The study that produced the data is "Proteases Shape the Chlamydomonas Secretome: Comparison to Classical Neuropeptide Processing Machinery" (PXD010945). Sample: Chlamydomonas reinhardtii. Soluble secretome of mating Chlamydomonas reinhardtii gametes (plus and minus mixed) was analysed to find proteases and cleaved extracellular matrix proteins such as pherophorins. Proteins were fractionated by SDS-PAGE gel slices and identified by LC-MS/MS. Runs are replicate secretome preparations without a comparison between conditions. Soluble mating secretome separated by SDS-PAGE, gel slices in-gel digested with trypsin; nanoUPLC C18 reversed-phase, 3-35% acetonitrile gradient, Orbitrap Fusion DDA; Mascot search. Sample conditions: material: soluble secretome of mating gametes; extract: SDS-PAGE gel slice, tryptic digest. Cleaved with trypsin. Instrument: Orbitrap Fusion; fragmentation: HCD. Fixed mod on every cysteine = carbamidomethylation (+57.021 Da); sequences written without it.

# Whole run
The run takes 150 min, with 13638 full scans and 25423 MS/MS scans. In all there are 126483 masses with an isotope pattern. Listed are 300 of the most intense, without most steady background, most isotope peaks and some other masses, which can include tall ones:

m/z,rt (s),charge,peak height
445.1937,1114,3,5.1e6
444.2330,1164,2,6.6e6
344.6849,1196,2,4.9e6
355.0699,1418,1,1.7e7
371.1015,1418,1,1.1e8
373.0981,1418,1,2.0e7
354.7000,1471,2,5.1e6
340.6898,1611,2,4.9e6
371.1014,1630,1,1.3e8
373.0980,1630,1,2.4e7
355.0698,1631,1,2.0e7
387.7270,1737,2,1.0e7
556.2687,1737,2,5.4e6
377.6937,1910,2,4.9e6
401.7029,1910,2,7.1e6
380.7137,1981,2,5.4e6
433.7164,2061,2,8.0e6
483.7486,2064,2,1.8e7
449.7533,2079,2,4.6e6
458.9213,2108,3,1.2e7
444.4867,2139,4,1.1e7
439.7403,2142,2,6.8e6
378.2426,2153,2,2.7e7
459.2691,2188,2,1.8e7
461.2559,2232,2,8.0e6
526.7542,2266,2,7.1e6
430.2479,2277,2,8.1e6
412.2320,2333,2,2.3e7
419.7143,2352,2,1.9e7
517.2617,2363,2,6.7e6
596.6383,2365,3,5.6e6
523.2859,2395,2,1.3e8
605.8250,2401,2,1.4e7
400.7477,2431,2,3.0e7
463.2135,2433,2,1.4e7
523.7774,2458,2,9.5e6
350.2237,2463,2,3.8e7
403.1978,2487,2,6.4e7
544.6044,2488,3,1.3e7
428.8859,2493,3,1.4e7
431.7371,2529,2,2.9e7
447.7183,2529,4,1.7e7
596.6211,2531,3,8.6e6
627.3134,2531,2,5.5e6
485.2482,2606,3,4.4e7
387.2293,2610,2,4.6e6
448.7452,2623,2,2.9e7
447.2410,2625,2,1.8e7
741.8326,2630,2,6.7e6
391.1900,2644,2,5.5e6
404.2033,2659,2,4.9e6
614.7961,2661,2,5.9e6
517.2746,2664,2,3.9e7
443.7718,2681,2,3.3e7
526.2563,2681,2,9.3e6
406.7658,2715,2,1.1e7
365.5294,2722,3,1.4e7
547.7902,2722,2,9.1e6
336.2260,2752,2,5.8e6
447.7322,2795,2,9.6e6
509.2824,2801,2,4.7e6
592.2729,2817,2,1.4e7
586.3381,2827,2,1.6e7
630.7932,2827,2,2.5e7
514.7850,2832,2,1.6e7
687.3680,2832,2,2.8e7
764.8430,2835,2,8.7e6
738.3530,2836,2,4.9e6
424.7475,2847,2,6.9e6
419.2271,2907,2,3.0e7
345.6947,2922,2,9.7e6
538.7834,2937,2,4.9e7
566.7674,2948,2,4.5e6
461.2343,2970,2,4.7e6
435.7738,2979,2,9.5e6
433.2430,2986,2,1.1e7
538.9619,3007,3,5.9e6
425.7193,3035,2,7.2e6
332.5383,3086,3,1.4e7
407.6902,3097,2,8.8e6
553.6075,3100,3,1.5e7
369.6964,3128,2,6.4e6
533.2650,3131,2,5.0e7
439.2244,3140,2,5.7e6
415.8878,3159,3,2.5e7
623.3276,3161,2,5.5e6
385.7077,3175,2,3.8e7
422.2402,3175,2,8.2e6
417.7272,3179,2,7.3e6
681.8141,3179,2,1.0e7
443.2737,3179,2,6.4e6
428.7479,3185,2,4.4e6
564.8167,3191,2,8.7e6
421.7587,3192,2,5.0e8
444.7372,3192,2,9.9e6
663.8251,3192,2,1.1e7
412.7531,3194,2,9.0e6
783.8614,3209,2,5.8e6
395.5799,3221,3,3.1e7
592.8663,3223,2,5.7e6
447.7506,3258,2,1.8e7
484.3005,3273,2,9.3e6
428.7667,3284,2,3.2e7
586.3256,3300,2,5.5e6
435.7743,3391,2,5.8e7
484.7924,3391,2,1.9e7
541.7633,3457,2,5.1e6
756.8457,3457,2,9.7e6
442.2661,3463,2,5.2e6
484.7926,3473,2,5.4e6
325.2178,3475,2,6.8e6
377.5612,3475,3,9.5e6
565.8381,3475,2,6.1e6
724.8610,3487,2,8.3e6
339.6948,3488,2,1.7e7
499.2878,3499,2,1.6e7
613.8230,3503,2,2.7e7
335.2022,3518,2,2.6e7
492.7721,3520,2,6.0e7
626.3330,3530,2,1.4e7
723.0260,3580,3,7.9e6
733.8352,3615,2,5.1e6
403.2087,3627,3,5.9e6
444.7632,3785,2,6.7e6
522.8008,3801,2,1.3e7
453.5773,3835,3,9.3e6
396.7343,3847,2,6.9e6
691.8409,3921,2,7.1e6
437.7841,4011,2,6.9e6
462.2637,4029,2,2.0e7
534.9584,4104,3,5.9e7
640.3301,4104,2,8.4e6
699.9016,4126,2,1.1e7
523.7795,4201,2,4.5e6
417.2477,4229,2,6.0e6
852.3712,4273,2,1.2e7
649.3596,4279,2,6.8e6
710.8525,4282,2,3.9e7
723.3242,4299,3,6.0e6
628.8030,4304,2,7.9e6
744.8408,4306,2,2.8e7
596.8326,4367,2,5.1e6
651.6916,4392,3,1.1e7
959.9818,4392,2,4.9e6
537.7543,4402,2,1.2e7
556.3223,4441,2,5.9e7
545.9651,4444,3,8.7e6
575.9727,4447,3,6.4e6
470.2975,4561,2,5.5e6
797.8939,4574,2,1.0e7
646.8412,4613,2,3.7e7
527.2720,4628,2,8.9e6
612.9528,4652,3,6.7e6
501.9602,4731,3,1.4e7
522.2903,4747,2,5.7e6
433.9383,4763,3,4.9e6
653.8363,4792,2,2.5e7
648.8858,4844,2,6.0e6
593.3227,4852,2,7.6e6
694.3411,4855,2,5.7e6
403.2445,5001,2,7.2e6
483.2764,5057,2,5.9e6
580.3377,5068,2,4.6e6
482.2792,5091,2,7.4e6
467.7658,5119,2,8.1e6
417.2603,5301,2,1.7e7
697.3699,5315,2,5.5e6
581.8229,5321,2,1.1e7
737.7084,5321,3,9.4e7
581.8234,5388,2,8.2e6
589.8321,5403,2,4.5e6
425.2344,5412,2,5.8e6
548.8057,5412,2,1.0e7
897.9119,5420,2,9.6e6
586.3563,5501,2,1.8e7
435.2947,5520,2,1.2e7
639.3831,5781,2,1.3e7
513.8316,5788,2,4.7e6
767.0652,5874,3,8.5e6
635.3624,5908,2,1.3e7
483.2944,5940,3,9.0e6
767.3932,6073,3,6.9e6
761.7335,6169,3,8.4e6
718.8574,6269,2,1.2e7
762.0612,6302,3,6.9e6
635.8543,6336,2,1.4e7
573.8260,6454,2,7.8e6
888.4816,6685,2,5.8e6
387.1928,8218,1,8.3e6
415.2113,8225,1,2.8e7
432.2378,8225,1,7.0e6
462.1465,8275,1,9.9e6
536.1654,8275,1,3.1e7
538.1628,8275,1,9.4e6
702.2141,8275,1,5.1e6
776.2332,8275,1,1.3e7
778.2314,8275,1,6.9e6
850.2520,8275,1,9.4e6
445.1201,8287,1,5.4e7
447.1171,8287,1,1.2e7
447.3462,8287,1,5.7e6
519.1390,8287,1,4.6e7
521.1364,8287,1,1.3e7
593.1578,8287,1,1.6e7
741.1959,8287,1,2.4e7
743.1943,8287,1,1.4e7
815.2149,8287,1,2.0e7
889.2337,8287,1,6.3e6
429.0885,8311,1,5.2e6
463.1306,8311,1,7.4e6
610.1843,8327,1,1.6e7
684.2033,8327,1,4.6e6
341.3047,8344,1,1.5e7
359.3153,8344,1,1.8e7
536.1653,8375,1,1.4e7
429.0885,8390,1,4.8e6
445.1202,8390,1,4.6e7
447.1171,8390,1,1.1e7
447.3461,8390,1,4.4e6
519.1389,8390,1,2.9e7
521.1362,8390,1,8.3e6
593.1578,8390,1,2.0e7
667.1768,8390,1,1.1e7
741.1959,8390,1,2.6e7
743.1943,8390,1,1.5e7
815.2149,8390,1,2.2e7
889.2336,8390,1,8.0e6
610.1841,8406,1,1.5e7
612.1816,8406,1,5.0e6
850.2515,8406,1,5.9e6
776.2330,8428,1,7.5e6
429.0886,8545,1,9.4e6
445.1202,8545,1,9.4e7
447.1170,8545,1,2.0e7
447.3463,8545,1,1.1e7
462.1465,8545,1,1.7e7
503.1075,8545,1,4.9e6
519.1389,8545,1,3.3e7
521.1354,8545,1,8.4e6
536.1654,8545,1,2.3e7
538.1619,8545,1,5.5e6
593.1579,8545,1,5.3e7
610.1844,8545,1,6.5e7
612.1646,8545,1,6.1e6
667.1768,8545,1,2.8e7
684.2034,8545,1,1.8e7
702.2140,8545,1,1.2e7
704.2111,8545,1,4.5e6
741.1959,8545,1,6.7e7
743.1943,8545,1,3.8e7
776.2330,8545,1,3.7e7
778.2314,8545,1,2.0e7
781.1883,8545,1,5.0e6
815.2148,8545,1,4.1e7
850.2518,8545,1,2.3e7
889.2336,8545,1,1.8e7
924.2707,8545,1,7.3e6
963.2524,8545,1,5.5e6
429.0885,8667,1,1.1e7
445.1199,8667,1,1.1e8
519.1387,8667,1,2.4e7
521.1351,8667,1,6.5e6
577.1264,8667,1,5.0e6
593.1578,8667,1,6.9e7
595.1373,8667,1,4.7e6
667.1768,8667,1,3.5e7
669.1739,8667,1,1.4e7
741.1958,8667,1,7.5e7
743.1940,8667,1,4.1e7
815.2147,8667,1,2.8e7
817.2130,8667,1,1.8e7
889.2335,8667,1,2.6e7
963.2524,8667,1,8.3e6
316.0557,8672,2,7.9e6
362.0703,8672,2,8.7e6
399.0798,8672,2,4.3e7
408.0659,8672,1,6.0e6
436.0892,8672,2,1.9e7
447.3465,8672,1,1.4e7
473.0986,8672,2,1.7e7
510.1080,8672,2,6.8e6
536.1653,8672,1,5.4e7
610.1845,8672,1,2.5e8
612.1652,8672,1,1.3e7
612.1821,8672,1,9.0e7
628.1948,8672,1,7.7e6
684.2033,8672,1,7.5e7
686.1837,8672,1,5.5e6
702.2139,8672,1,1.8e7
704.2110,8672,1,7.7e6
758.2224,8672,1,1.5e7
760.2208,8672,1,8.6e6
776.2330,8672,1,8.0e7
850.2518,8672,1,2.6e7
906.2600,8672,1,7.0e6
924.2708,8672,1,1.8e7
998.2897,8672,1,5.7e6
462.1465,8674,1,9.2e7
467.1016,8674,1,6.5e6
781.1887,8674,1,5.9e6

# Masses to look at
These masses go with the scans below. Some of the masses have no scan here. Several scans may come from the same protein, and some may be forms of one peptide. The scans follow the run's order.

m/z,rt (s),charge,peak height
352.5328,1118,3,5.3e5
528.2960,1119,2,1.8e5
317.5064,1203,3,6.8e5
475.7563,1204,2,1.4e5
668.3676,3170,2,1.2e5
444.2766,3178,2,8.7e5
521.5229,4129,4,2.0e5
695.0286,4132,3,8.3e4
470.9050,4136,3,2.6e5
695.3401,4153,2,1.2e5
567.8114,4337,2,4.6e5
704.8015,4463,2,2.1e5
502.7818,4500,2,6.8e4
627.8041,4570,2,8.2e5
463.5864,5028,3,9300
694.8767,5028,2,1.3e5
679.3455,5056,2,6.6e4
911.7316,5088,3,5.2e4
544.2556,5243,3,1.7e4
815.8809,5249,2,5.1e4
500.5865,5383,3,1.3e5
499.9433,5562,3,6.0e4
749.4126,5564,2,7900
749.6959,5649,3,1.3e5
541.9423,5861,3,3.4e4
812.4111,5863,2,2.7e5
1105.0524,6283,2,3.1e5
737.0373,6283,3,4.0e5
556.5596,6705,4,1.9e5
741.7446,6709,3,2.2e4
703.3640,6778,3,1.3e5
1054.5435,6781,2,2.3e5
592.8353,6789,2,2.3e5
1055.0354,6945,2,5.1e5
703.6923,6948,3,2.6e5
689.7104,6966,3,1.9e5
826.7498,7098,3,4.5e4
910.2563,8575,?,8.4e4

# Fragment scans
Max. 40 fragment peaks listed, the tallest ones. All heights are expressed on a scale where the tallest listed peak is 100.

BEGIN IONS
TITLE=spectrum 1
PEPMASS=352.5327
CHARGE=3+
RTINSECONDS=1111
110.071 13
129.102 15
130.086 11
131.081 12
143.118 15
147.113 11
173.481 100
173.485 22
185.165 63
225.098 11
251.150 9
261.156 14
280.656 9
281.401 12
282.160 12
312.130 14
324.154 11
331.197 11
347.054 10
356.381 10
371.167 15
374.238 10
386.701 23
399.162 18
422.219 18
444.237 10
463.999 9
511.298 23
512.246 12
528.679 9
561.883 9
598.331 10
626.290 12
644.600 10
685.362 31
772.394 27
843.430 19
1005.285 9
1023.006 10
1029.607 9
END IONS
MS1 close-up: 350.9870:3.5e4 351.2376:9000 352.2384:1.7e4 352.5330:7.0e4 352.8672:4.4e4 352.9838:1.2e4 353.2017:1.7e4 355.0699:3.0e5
Best candidate: IVASSSHLNK
Confidence: high
Could also be: -
Fragment assignments:
185.165 a(2)
685.362 y(6)
772.394 y(7)
386.701 y(7)²⁺
511.298 y(4)
843.430 y(8)
422.219 y(8)²⁺
399.162 internal-SSSH
129.102 y(1)-H2O
312.130 internal-SSH
261.156 y(2)
110.071 H immonium
131.081 y(2)²⁺
147.113 y(1)
225.098 internal-SH
130.086 y(1)-NH3
374.238 y(3)
598.331 y(5)
251.150 internal-HL

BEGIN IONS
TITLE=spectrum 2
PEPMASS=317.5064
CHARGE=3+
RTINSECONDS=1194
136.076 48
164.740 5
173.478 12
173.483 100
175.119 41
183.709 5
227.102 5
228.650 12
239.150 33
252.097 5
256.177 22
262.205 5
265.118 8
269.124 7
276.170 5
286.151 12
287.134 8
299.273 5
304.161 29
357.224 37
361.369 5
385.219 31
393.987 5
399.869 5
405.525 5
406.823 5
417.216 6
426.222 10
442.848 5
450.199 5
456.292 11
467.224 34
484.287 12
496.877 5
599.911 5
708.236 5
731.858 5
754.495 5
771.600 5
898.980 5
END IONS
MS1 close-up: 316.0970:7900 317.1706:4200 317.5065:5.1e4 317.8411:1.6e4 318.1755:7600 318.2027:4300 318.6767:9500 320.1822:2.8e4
Best candidate: VREVYER
Confidence: high
Could also be: -
Fragment assignments:
136.076 Y immonium
175.119 y(1)
357.224 a(3)
467.224 y(3)
239.150 b(2)-NH3
385.219 b(3)
304.161 y(2)
256.177 b(2)
286.151 y(2)-H2O
484.287 b(4)
456.292 a(4)
426.222 y(6)²⁺
287.134 y(2)-NH3
417.216 y(6)-H2O²⁺
450.199 y(3)-NH3

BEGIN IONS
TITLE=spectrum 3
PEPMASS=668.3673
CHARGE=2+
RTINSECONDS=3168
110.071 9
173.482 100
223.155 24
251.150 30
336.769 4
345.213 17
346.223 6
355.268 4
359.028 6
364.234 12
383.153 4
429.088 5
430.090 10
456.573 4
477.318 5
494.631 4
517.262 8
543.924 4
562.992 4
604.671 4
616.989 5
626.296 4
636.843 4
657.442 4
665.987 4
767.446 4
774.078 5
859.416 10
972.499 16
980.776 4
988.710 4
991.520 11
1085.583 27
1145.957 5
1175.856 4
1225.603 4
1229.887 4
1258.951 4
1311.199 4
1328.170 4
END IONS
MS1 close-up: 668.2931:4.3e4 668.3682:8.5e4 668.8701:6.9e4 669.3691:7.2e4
Best candidate: [Gln->pyro-Glu]-QQALSPALAGAAAAL
Confidence: low
Could also be: SGRNRYLSGGLR - very low
More than one sequence is compatible with the scan.
Fragment assignments (best match):
345.213 y(4)
991.520 b(11)

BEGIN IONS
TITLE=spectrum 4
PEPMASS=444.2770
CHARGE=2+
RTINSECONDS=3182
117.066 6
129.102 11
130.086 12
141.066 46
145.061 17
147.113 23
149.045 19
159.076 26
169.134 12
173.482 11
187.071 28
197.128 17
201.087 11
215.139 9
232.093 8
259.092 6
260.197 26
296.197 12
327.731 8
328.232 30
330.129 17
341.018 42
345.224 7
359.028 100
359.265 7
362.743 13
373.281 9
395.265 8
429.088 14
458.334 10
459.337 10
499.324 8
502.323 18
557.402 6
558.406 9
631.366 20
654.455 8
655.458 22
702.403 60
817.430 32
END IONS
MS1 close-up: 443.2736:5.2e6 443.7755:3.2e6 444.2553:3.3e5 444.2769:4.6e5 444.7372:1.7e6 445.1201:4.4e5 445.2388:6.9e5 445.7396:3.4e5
Best candidate: no peptide assigned
Seems to contain ions of: SGSPVVVLK (2+, m/z 443.27): b(2) 145.061, y(1) 147.113, b(3) 232.093, y(2) 260.197, y(3) 359.265, y(4) 458.334, y(5) 557.402, y(6) 654.455

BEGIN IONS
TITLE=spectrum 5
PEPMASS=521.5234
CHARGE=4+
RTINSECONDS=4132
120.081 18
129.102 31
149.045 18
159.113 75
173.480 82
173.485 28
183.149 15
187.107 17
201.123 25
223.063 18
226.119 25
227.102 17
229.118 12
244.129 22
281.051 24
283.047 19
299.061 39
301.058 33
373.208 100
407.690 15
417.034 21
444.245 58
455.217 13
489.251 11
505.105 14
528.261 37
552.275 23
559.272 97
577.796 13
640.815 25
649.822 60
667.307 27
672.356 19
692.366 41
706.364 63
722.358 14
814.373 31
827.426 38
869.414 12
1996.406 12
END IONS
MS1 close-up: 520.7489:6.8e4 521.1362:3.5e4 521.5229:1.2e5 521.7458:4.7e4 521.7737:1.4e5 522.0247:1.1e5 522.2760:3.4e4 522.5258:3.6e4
Best candidate: SVDKPIYN[Deamidated]HVSGLIDAPEK
Confidence: fairly high
Could also be: -
Fragment assignments:
373.208 y(3)
559.272 y(5)
159.113 a(2)
706.364 b(13)²⁺
649.822 b(12)²⁺
444.245 y(4)
827.426 y(15)²⁺
528.261 b(9)²⁺
129.102 y(1)-H2O
201.123 internal-ID-CO
244.129 internal-DK
672.356 y(6)
187.107 b(2)
227.102 internal-PE
722.358 y(13)²⁺
577.796 b(10)²⁺
229.118 internal-ID

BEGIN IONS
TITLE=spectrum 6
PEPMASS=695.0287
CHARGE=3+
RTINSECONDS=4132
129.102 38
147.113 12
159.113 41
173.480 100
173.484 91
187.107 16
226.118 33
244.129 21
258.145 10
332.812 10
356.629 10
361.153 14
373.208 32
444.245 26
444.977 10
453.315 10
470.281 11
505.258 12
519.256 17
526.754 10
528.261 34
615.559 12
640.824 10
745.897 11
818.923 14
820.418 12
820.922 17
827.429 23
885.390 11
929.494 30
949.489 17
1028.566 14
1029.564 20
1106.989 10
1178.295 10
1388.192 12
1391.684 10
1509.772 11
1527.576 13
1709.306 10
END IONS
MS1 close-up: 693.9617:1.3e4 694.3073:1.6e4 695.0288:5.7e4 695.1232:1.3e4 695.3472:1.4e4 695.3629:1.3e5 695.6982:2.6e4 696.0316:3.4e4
The same neutral mass as scan 5, at another charge and at about the same time. Shared peaks include that scan's b(2), b(9)²⁺, y(3), y(4) and y(15)²⁺.
Best candidate: SVDKPIYN[Deamidated]HVSGLIDAPEK
Confidence: fairly high
Could also be: -
Fragment assignments:
159.113 a(2)
129.102 y(1)-H2O
528.261 b(9)²⁺
226.118 internal-VSG-H2O
373.208 y(3)
929.494 y(9)
444.245 y(4)
827.429 y(15)²⁺
244.129 internal-VSG
820.922 b(15)²⁺ 13C
519.256 b(9)-H2O²⁺
187.107 b(2)
1028.566 y(10)
820.418 b(15)²⁺
147.113 y(1)
258.145 y(2)-H2O
640.824 y(12)²⁺

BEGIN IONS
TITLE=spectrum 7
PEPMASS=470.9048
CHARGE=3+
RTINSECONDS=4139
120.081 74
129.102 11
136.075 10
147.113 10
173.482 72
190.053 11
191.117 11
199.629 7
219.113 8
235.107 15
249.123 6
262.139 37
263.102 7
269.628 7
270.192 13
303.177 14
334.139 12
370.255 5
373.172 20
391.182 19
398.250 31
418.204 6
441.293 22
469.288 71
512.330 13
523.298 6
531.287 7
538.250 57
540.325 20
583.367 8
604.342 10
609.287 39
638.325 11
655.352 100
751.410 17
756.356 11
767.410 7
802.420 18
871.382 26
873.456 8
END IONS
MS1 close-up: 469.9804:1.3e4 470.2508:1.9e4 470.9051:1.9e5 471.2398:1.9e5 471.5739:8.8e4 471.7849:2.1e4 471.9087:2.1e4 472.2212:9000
Best candidate: RIQAADFAFEDK
Confidence: high
Could also be: -
Fragment assignments:
655.352 b(6)
120.081 F immonium
469.288 b(4)
538.250 y(4)
609.287 y(5)
262.139 y(2)
398.250 b(3)
871.382 y(7)
441.293 a(4)
373.172 y(3)-H2O
540.325 b(5)
391.182 y(3)
802.420 b(7)
235.107 internal-DF-CO
512.330 a(5)
270.192 b(2)
334.139 internal-ADF
638.325 b(6)-NH3
756.356 y(6)
191.117 b(3)-NH3²⁺
129.102 y(1)-H2O
147.113 y(1)
219.113 internal-FA
873.456 b(8)
199.629 b(3)²⁺
269.628 y(4)²⁺
263.102 internal-DF
523.298 b(5)-NH3
370.255 a(3)

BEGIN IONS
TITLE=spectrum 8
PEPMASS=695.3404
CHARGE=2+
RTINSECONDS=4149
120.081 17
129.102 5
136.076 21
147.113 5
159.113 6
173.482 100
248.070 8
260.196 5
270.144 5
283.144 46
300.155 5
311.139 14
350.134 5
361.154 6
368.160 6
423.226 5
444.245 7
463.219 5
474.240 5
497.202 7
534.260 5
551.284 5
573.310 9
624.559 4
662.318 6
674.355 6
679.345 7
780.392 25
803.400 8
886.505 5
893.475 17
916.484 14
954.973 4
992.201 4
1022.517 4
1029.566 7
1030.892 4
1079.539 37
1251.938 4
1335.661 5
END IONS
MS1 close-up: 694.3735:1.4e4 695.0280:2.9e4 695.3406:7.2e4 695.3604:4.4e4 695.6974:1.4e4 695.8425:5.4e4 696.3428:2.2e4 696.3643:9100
Best candidate: FYGEITQQM[Dioxidation]LK
Confidence: fairly high
Could also be: -
Fragment assignments:
283.144 a(2)
1079.539 y(9)
780.392 y(6)
136.076 Y immonium
120.081 F immonium
893.475 y(7)
311.139 b(2)
679.345 y(5)
497.202 b(4)
662.318 y(5)-NH3
368.160 b(3)
551.284 y(4)
147.113 y(1)
350.134 internal-YGE
129.102 y(1)-H2O
463.219 internal-YGEI
300.155 internal-GEI
260.196 y(2)
423.226 y(3)
534.260 y(4)-NH3
1022.517 y(8)

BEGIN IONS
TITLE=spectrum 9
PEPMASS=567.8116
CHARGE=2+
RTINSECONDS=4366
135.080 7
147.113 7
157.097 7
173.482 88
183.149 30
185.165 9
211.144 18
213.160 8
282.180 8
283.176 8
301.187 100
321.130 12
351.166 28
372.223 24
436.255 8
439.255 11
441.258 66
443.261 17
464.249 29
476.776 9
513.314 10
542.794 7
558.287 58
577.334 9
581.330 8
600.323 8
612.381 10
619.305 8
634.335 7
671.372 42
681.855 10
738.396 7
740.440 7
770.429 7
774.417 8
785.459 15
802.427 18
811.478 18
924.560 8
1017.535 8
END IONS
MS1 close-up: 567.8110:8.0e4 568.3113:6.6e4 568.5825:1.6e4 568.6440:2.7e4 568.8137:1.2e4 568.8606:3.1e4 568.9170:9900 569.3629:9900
Best candidate: not identified

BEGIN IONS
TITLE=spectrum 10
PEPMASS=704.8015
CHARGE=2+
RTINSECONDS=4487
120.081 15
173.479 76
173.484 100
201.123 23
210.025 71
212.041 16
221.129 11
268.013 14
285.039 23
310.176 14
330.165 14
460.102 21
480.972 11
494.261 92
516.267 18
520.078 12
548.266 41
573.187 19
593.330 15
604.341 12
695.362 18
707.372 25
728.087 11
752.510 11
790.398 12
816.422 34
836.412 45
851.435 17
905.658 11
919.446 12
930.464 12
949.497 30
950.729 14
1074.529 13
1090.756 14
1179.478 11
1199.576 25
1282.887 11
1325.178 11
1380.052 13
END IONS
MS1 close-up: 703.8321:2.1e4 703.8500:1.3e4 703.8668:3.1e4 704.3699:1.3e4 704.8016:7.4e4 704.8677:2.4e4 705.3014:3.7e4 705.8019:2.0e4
Best candidate: not identified

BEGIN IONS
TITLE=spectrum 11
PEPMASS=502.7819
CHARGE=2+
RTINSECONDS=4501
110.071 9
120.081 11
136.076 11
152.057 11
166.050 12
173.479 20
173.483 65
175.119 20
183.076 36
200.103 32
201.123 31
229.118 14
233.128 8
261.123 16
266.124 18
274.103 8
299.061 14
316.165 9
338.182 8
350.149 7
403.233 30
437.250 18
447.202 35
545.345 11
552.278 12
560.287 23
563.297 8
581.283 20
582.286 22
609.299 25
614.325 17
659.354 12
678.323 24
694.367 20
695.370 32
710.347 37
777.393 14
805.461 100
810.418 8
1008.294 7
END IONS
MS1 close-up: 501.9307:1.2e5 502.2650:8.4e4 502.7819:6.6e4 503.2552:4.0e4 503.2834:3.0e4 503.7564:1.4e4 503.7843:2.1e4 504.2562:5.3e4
Best candidate: unassigned
Seems to contain ions of: AGHPAFLVTGDVYR (3+, m/z 501.60): y(1) 175.119, b(3) 266.124, y(2) 338.182, y(3) 437.250, y(4) 552.278, b(6) 581.283, y(5) 609.299, b(7) 694.367, y(6) 710.347

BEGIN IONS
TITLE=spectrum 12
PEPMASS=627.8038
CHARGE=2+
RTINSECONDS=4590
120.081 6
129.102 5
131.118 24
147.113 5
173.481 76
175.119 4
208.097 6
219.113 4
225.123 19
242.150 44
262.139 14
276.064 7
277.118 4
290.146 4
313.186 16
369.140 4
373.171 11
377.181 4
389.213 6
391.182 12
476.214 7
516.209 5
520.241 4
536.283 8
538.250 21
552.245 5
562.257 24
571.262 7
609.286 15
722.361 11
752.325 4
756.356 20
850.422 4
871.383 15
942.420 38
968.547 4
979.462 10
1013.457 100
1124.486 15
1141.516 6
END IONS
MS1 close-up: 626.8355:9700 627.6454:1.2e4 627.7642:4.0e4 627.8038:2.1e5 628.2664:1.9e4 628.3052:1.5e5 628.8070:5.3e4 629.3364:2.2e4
Compared with scan 7, this peptide measures about 156.10 Da lighter. Recurring here: scan 7's y(1), y(2), y(3), y(4), y(5), y(6) and y(7). Shifted by that mass: that scan's b(3) to 242.150 (b(2) here), b(4) to 313.186 (b(3) here).
Best candidate: IQAADFAFEDK
Confidence: high
Could also be: -
Fragment assignments:
1013.457 y(9)
242.150 b(2)
942.420 y(8)
562.257 y(10)-H2O²⁺
538.250 y(4)
756.356 y(6)
225.123 b(2)-NH3
313.186 b(3)
871.383 y(7)
609.286 y(5)
1124.486 y(10)-NH3
262.139 y(2)
391.182 y(3)
373.171 y(3)-H2O
571.262 y(10)²⁺
1141.516 y(10)
120.081 F immonium
147.113 y(1)
129.102 y(1)-H2O
277.118 internal-FE
219.113 internal-FA
520.241 y(4)-H2O

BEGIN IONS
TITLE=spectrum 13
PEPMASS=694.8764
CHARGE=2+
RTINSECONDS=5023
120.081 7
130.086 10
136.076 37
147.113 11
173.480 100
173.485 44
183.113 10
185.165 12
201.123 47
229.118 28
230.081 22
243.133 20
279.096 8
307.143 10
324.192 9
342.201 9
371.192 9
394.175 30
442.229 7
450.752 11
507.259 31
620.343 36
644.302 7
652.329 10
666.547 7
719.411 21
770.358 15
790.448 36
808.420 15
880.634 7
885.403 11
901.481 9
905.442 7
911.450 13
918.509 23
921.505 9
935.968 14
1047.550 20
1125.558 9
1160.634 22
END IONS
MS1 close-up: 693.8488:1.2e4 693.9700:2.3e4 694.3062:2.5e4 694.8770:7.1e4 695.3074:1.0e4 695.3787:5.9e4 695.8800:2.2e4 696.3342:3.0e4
Best candidate: EVLEQAVLLSCK
Confidence: high
Could also be: -
Fragment assignments:
201.123 a(2)
620.343 y(5)
790.448 y(7)
507.259 y(4)
394.175 y(3)
229.118 b(2)
918.509 y(8)
1160.634 y(10)
719.411 y(6)
243.133 internal-LE
1047.550 y(9)
147.113 y(1)
450.752 y(8)-H2O²⁺
307.143 y(2)
652.329 b(6)-H2O
130.086 y(1)-NH3
342.201 b(3)
901.481 y(8)-NH3
324.192 b(3)-H2O
371.192 internal-LEQ
442.229 internal-LEQA

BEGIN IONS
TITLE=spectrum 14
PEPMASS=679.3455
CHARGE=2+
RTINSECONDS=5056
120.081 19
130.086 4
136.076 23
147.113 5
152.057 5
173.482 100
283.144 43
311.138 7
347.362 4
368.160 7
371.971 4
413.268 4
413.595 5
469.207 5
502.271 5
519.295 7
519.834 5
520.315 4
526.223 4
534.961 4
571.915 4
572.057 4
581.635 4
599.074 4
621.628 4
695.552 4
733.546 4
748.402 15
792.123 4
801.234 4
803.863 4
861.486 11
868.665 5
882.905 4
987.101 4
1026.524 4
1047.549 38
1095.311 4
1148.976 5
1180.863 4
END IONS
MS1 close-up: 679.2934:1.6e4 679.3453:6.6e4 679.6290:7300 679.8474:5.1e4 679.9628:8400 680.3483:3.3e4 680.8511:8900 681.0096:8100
Compared with scan 8, the neutral mass is about 31.99 Da lighter. Shared peaks include that scan's b(2), b(3) and y(1). Shifted by that mass: scan 8's y(4) to 519.295, y(6) to 748.402, y(7) to 861.486, y(9) to 1047.549.
Best candidate: FYGEITQQMLK
Confidence: high
Could also be: -
Fragment assignments:
283.144 a(2)
1047.549 y(9)
136.076 Y immonium
120.081 F immonium
748.402 y(6)
861.486 y(7)
311.138 b(2)
519.295 y(4)
368.160 b(3)
147.113 y(1)
502.271 y(4)-NH3
130.086 y(1)-NH3

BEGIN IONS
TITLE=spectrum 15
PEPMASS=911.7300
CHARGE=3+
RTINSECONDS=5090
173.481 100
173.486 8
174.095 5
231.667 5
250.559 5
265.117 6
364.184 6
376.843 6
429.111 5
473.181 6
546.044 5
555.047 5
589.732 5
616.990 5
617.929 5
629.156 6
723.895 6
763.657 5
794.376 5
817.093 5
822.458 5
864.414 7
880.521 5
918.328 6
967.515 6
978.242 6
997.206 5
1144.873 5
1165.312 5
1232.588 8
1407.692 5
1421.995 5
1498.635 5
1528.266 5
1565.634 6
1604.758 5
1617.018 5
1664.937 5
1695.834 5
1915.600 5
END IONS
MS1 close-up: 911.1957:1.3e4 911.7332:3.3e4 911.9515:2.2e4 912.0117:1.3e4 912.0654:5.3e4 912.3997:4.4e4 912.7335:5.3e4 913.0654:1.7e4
Best candidate: no reliable match

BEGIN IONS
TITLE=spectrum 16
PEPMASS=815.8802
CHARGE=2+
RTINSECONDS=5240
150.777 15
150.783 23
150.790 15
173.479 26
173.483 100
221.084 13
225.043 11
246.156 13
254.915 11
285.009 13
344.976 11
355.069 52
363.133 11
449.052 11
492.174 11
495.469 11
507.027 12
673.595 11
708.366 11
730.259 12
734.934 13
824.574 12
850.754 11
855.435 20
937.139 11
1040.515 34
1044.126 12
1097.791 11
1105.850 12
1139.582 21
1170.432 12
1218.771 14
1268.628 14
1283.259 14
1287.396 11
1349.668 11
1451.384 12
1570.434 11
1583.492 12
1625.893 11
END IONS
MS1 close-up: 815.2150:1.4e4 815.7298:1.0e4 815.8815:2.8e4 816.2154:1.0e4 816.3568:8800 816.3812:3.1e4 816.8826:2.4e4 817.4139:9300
Best candidate: M[Oxidation]SQEVANFFVSEAR
Confidence: fairly high
Could also be: -
Fragment assignments:
1040.515 y(9)
1139.582 y(10)
855.435 y(7)
1268.628 y(11)
246.156 y(2)
708.366 y(6)
492.174 b(4)
363.133 b(3)

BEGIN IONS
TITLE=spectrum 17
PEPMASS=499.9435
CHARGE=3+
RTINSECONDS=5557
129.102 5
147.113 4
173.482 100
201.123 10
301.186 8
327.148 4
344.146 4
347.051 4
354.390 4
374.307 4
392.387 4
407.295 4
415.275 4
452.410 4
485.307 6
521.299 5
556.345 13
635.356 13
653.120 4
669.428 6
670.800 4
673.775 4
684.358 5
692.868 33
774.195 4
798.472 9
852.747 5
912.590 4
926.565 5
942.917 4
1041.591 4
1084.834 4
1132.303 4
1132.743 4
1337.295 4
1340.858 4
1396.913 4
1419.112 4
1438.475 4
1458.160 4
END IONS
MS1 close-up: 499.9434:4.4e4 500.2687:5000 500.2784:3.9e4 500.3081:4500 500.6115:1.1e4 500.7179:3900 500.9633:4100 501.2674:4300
Best candidate: IDDLDKELAALGPK
Confidence: high
Could also be: -
Fragment assignments:
692.868 y(13)²⁺
635.356 y(12)²⁺
556.345 y(6)
201.123 a(2)
798.472 y(8)
301.186 y(3)
669.428 y(7)
485.307 y(5)
129.102 y(1)-H2O
684.358 y(13)-NH3²⁺
521.299 y(10)²⁺
926.565 y(9)
1041.591 y(10)
344.146 b(3)
147.113 y(1)

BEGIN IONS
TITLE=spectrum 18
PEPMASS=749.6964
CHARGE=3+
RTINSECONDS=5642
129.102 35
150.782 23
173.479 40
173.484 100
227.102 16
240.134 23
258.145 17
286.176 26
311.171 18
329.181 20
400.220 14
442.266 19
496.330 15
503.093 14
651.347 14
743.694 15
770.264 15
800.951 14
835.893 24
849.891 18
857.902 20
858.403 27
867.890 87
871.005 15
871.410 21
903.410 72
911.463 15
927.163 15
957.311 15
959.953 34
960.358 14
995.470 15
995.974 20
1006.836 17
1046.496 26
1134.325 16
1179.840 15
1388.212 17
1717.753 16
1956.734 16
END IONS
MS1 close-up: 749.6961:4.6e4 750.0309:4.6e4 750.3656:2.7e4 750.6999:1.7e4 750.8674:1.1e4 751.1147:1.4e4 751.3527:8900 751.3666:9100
Best candidate: GVTALAPEAQNFDLM[Oxidation]YNQVK + a sodium ion in place of a proton (+21.982 Da) (site open)
Confidence: low
Could also be: -
Fragment assignments:
867.890 y(14)²⁺
903.410 y(15)²⁺
129.102 a(2)
959.953 y(16)²⁺
286.176 internal-TAL
835.893 y(14)-CH4SO²⁺
240.134 b(3)-H2O
871.410 y(15)-CH4SO²⁺
329.181 b(4)
995.974 y(17)²⁺ 13C
442.266 b(5)
311.171 b(4)-H2O
258.145 b(3)
1717.753 y(14)-NH3
911.463 y(7)
995.470 y(17)²⁺
743.694 precursor-H2O³⁺
651.347 y(5)

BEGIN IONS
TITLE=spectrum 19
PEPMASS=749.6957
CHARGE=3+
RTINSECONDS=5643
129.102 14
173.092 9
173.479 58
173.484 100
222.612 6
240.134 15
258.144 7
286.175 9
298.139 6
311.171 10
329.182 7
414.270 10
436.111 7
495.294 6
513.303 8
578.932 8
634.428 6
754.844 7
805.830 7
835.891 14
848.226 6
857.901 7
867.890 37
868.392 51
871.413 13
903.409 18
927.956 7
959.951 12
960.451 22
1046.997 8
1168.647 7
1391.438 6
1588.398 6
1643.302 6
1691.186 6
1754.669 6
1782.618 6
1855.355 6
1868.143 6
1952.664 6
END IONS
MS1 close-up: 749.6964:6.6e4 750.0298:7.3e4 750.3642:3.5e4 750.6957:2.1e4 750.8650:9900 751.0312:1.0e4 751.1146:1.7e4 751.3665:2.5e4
Best candidate: GVTALAPEAQNFDLM[Oxidation]YNQVK + a sodium ion in place of a proton (+21.982 Da) (site open)
Confidence: low
Could also be: -
Fragment assignments:
868.392 y(14)²⁺ 13C
867.890 y(14)²⁺
960.451 y(16)²⁺ 13C
903.409 y(15)²⁺
240.134 b(3)-H2O
129.102 a(2)
835.891 y(14)-CH4SO²⁺
871.413 y(15)-CH4SO²⁺
959.951 y(16)²⁺
311.171 b(4)-H2O
286.175 internal-TAL
513.303 b(6)
329.182 b(4)
258.144 b(3)
754.844 y(12)²⁺
927.956 y(16)-CH4SO²⁺
495.294 b(6)-H2O
298.139 internal-APE

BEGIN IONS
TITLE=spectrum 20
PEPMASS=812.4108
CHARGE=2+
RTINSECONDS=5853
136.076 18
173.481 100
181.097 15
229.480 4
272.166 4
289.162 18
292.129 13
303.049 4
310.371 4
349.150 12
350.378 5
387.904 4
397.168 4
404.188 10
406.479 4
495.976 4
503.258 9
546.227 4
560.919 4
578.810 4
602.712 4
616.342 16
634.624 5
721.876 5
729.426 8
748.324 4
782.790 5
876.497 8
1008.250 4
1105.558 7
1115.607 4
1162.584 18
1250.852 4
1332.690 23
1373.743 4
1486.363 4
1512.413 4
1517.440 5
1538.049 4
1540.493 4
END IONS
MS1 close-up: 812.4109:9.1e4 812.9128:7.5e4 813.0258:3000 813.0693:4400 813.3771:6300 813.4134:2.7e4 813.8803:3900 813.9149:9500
Best candidate: YQGLGNDFILVDNR
Confidence: high
Could also be: -
Fragment assignments:
1332.690 y(12)
1162.584 y(10)
136.076 Y immonium
289.162 y(2)
616.342 y(5)
292.129 b(2)
349.150 b(3)
404.188 y(3)
503.258 y(4)
876.497 y(7)
729.426 y(6)
1105.558 y(9)
721.876 y(13)-H2O²⁺
748.324 b(7)

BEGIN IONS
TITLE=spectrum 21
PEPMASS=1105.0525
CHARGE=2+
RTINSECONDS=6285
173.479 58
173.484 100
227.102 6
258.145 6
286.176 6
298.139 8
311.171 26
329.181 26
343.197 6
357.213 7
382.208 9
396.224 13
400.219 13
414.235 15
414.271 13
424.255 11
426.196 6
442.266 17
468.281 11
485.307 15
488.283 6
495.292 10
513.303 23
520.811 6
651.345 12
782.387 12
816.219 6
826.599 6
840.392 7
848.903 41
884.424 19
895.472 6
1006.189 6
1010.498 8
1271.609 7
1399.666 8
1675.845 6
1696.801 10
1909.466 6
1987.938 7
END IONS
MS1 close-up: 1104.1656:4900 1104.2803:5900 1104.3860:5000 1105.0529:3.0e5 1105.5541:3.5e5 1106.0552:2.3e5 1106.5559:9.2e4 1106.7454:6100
Best candidate: GVTALAPEAQNFDLMYNQVK
Confidence: high
Could also be: -
Fragment assignments:
848.903 y(14)²⁺
311.171 b(4)-H2O
329.181 b(4)
513.303 b(6)
884.424 y(15)²⁺
442.266 b(5)
485.307 a(6)
414.271 a(5)
782.387 y(6)
651.345 y(5)
424.255 b(5)-H2O
495.292 b(6)-H2O
1696.801 y(14)
1010.498 y(8)
298.139 internal-APE
1399.666 y(11)
840.392 y(14)-NH3²⁺
357.213 y(3)-NH3
1271.609 y(10)
227.102 internal-PE
488.283 y(4)
286.176 internal-TAL
426.196 internal-PEAQ
258.145 b(3)
895.472 y(7)

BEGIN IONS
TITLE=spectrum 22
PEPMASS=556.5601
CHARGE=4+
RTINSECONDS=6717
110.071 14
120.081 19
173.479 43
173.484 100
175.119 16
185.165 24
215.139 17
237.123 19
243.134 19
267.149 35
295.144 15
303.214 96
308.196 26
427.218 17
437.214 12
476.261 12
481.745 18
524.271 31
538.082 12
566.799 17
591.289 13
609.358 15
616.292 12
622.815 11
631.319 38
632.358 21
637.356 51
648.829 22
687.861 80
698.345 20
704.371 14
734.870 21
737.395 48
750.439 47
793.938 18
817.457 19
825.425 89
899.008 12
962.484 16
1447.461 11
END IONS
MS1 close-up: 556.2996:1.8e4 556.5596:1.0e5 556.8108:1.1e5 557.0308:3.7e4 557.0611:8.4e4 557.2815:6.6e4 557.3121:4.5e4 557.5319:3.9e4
Best candidate: IESPPILVIEGLHPFYDKR
Confidence: high
Could also be: -
Fragment assignments:
303.214 y(2)
825.425 y(6)
687.861 y(11)²⁺
637.356 b(6)
737.395 y(12)²⁺
750.439 b(7)
631.319 y(10)²⁺
524.271 b(5)
308.196 internal-PPI
243.134 b(2)
120.081 F immonium
481.745 y(7)²⁺
793.938 y(13)²⁺
427.218 b(4)
215.139 a(2)
566.799 y(9)²⁺
962.484 y(7)
175.119 y(1)
609.358 a(6)
110.071 H immonium
437.214 internal-EGLH
899.008 y(15)²⁺

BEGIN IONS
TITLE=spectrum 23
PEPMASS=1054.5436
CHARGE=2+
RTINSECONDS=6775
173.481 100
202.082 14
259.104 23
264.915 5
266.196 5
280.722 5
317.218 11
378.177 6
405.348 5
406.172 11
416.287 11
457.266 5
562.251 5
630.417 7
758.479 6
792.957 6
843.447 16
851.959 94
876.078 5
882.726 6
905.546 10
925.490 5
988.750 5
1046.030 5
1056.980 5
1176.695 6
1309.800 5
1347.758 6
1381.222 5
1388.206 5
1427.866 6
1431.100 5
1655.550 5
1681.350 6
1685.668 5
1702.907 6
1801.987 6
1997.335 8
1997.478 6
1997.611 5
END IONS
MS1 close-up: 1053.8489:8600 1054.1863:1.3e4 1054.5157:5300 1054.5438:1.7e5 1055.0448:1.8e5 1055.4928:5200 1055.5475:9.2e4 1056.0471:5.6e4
Best candidate: NSGFPGSNNGTGLFQTIVGLK
Confidence: high
Could also be: -
Fragment assignments:
851.959 y(17)²⁺
259.104 b(3)
843.447 y(17)-NH3²⁺
202.082 b(2)
416.287 y(4)
406.172 b(4)
317.218 y(3)
905.546 y(8)
630.417 y(6)
1347.758 y(13)
378.177 a(4)
1176.695 y(11)
1702.907 y(17)
758.479 y(7)
925.490 y(18)²⁺
1046.030 precursor-NH3²⁺

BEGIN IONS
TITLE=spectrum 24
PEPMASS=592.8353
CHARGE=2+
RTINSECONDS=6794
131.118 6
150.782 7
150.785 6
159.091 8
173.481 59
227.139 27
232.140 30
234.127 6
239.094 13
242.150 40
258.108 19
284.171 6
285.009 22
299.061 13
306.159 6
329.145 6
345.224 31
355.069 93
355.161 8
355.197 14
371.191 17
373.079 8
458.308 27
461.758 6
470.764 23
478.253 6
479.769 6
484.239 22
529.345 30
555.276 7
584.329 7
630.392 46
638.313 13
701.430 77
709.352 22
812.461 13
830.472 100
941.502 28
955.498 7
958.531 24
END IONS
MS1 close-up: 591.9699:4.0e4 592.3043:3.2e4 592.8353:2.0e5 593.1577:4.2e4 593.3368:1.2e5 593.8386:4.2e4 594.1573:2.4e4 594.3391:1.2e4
Best candidate: [Acetyl]-ALQEATALLGR
Confidence: high
Could also be: -
Fragment assignments:
830.472 y(8)
701.430 y(7)
630.392 y(6)
242.150 internal-LQ
345.224 y(3)
529.345 y(5)
232.140 y(2)
941.502 y(9)-NH3
458.308 y(4)
227.139 b(2)
958.531 y(9)
470.764 y(9)-H2O²⁺
484.239 b(4)
709.352 b(7)-H2O
258.108 internal-QE
371.191 internal-LQE
355.197 b(3)
638.313 b(6)-H2O
812.461 y(8)-H2O
555.276 b(5)
479.769 y(9)²⁺
329.145 internal-QEA

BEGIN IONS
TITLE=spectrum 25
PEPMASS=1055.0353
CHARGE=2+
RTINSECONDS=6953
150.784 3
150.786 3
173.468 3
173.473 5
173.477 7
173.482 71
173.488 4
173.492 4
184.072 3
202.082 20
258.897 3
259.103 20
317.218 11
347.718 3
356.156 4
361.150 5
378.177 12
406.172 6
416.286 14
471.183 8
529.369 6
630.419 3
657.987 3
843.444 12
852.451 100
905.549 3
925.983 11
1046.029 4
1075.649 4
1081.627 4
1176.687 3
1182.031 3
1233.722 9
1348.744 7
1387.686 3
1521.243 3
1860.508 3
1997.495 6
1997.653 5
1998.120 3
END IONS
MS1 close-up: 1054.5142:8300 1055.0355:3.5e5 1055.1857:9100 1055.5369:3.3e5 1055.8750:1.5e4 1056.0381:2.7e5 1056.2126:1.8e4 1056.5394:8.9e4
Relative to scan 23, the neutral mass is about 0.98 Da heavier. The peaks in common include that scan's b(2), b(3), b(4), y(3), y(4), y(6), y(8) and y(11). Shifted by that mass, divided by the ion's charge: that scan's y(13) to 1348.744, y(17)²⁺ to 852.451, y(18)²⁺ to 925.983.
Best candidate: NSGFPGSNN[Deamidated]GTGLFQTIVGLK
Confidence: high
Could also be: -
Fragment assignments:
852.451 y(17)²⁺
259.103 b(3)
202.082 b(2)
416.286 y(4)
378.177 a(4)
843.444 y(17)-H2O²⁺
925.983 y(18)²⁺
317.218 y(3)
1233.722 y(12)
471.183 internal-PGSNN[Deamidated]
1348.744 y(13)
406.172 b(4)
529.369 y(5)
1075.649 y(10)
356.156 internal-PGSN
1046.029 precursor-H2O²⁺
905.549 y(8)
184.072 b(2)-H2O
1176.687 y(11)
630.419 y(6)

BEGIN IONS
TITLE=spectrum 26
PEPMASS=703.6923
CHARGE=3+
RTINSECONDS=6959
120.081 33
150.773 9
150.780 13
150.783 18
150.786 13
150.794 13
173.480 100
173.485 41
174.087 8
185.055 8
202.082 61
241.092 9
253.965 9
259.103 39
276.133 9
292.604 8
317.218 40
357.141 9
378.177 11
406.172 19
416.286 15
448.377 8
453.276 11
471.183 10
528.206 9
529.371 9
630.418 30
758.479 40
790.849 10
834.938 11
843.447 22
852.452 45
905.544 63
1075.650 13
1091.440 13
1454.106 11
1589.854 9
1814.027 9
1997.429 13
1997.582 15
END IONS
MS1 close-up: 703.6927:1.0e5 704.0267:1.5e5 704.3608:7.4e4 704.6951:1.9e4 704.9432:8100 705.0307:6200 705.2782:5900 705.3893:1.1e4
Same neutral mass as scan 25, at another charge and at about the same time. The peaks in common include scan 25's b(4), y(3), y(4), y(5), y(6), y(8), y(10) and y(17)²⁺.
Best candidate: NSGFPGSNN[Deamidated]GTGLFQTIVGLK
Confidence: medium
Could also be: NSGFPGSN[Deamidated]NGTGLFQTIVGLK - very low
The fragments leave the site open.
Fragment assignments (best match):
905.544 y(8)
202.082 b(2)
852.452 y(17)²⁺
758.479 y(7)
317.218 y(3)
259.103 b(3)
120.081 F immonium
630.418 y(6)
843.447 y(17)-H2O²⁺
406.172 b(4)
416.286 y(4)
1091.440 b(12)
1075.650 y(10)
453.276 y(8)²⁺
378.177 a(4)
471.183 internal-PGSNN[Deamidated]
276.133 internal-FQ
528.206 internal-PGSNN[Deamidated]G
529.371 y(5)
241.092 b(3)-H2O
185.055 b(2)-NH3
174.087 a(2)

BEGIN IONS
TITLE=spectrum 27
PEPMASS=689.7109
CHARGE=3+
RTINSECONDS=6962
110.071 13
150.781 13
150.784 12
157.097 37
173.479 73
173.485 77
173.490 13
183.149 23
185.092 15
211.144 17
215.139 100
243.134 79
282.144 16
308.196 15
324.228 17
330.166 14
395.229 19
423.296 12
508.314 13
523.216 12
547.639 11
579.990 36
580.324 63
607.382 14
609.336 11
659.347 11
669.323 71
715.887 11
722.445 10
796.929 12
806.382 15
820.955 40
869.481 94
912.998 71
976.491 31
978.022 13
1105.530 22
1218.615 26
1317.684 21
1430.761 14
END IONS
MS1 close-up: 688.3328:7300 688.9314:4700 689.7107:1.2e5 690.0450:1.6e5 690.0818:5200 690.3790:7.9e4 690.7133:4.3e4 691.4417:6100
Compared with scan 22, this peptide measures about 156.10 Da lighter. Shared peaks include scan 22's b(2). Shifted by that mass, divided by the ion's charge: that scan's y(6) to 669.323 (y(5) here), y(7) to 806.382 (y(6) here), y(12)²⁺ to 659.347 (y(11)²⁺ here), y(13)²⁺ to 715.887 (y(12)²⁺ here), y(15)²⁺ to 820.955 (y(14)²⁺ here).
Best candidate: IESPPILVIEGLHPFYDK
Confidence: high
Could also be: -
Fragment assignments:
215.139 a(2)
869.481 y(15)²⁺
243.134 b(2)
669.323 y(5)
912.998 y(16)²⁺
580.324 y(15)³⁺ 13C
820.955 y(14)²⁺
157.097 internal-SP-CO
579.990 y(15)³⁺
976.491 y(8)
1218.615 y(10)
183.149 internal-PI-CO
1105.530 y(9)
1317.684 y(11)
395.229 internal-SPPI
211.144 internal-PI
324.228 internal-PIL
282.144 internal-SPP
185.092 internal-SP
806.382 y(6)
308.196 internal-PPI
330.166 b(3)
1430.761 y(12)
110.071 H immonium
523.216 internal-PFYD
423.296 internal-PILV
659.347 y(11)²⁺
715.887 y(12)²⁺

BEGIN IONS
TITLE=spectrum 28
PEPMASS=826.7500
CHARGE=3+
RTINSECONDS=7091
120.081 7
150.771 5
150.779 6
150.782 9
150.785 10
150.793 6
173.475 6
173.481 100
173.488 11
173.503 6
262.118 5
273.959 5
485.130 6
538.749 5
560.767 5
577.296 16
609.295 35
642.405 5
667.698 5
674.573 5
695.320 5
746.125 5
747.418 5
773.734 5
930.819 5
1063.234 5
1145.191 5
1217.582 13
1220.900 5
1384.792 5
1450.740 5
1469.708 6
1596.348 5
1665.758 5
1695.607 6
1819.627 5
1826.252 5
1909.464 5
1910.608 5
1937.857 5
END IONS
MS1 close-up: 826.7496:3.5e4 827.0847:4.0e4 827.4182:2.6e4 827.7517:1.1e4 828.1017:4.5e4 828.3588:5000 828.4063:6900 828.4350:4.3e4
Best candidate: NFGIGGDGVIFALPPVGDTDLTM[Oxidation]R
Confidence: low
Could also be: -
Fragment assignments:
609.295 y(11)²⁺
577.296 y(11)-CH4SO²⁺
1217.582 y(11)
120.081 F immonium
560.767 y(10)²⁺
262.118 b(2)

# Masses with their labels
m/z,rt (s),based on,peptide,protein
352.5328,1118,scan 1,IVASSSHLNK,"3'(2'),5'-bisphosphate nucleotidase 1 (A0A2K3DHQ7)"
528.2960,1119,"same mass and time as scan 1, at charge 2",IVASSSHLNK,"3'(2'),5'-bisphosphate nucleotidase 1 (A0A2K3DHQ7)"
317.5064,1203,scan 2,VREVYER,PRKA
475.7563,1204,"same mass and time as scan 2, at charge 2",VREVYER,PRKA
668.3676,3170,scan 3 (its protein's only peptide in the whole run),[Gln->pyro-Glu]-QQALSPALAGAAAAL (uncertain),"Uncharacterized protein (A0A2K3E126), if the peptide is right (rests on one peptide)"
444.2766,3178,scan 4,unlabelled,-
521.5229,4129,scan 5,SVDKPIYN[Deamidated]HVSGLIDAPEK,PRKA
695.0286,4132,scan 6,SVDKPIYN[Deamidated]HVSGLIDAPEK,PRKA
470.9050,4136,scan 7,RIQAADFAFEDK,"3'(2'),5'-bisphosphate nucleotidase 1 (A0A2K3DHQ7)"
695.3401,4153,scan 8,FYGEITQQM[Dioxidation]LK,PRKA
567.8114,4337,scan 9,unlabelled,-
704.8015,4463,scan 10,unlabelled,-
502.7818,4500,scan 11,unlabelled,-
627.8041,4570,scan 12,IQAADFAFEDK,"3'(2'),5'-bisphosphate nucleotidase 1 (A0A2K3DHQ7)"
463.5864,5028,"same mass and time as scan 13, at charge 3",EVLEQAVLLSCK,PCI domain-containing protein (A0A2K3CPH2)
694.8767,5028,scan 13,EVLEQAVLLSCK,PCI domain-containing protein (A0A2K3CPH2)
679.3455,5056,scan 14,FYGEITQQMLK,PRKA
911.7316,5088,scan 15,unlabelled,-
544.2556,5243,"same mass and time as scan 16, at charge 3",M[Oxidation]SQEVANFFVSEAR,folate gamma-glutamyl hydrolase (A8HVE0)
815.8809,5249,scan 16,M[Oxidation]SQEVANFFVSEAR,folate gamma-glutamyl hydrolase (A8HVE0)
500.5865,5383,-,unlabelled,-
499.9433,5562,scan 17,IDDLDKELAALGPK,diaminopimelate epimerase (A0A2K3DT07)
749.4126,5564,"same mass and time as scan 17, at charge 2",IDDLDKELAALGPK,diaminopimelate epimerase (A0A2K3DT07)
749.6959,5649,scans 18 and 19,GVTALAPEAQNFDLM[Oxidation]YNQVK with a sodium ion in place of a proton (+21.982 Da); the site is not settled (only a guess),"PRKA, if the peptide is right"
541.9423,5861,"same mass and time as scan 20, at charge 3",YQGLGNDFILVDNR,diaminopimelate epimerase (A0A2K3DT07)
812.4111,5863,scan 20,YQGLGNDFILVDNR,diaminopimelate epimerase (A0A2K3DT07)
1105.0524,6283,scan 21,GVTALAPEAQNFDLMYNQVK,PRKA
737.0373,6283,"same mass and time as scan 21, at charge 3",GVTALAPEAQNFDLMYNQVK,PRKA
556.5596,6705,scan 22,IESPPILVIEGLHPFYDKR,PRKA
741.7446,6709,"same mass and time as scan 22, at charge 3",IESPPILVIEGLHPFYDKR,PRKA
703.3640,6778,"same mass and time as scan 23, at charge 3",NSGFPGSNNGTGLFQTIVGLK,PRKA
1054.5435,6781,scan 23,NSGFPGSNNGTGLFQTIVGLK,PRKA
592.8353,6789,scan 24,[Acetyl]-ALQEATALLGR,PCI domain-containing protein (A0A2K3CPH2)
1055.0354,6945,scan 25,NSGFPGSNN[Deamidated]GTGLFQTIVGLK,PRKA
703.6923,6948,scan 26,NSGFPGSNN[Deamidated]GTGLFQTIVGLK (site uncertain),PRKA
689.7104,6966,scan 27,IESPPILVIEGLHPFYDK,PRKA
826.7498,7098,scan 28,NFGIGGDGVIFALPPVGDTDLTM[Oxidation]R (uncertain),"diaminopimelate epimerase (A0A2K3DT07), if the peptide is right"
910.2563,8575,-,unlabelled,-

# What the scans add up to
- Scans 1, 7 and 12: 3 peptides of 3'(2'),5'-bisphosphate nucleotidase 1 (CHLRE_08g376100v5, A0A2K3DHQ7). These scans cover residues 170-181 and 185-194 of its 306 residues.
- Scans 2, 5, 6, 8, 14, 21, 22, 23, 25, 26 and 27: 7 peptides of Phosphoribulokinase, chloroplastic (PRKA, P19824). These scans cover residues 102-121, 128-165 and 328-366 of its 375 residues. Scans 18 and 19 may belong here too.
- Scans 13 and 24: 2 peptides of PCI domain-containing protein (CHLRE_17g708300v5, A0A2K3CPH2). These scans cover residues 2-12 and 61-72 of its 265 residues.
- Scans 17 and 20: 2 peptides of diaminopimelate epimerase (CHLRE_05g237400v5, A0A2K3DT07). These scans cover residues 41-54 and 211-224 of its 322 residues. Scan 28 may belong here too.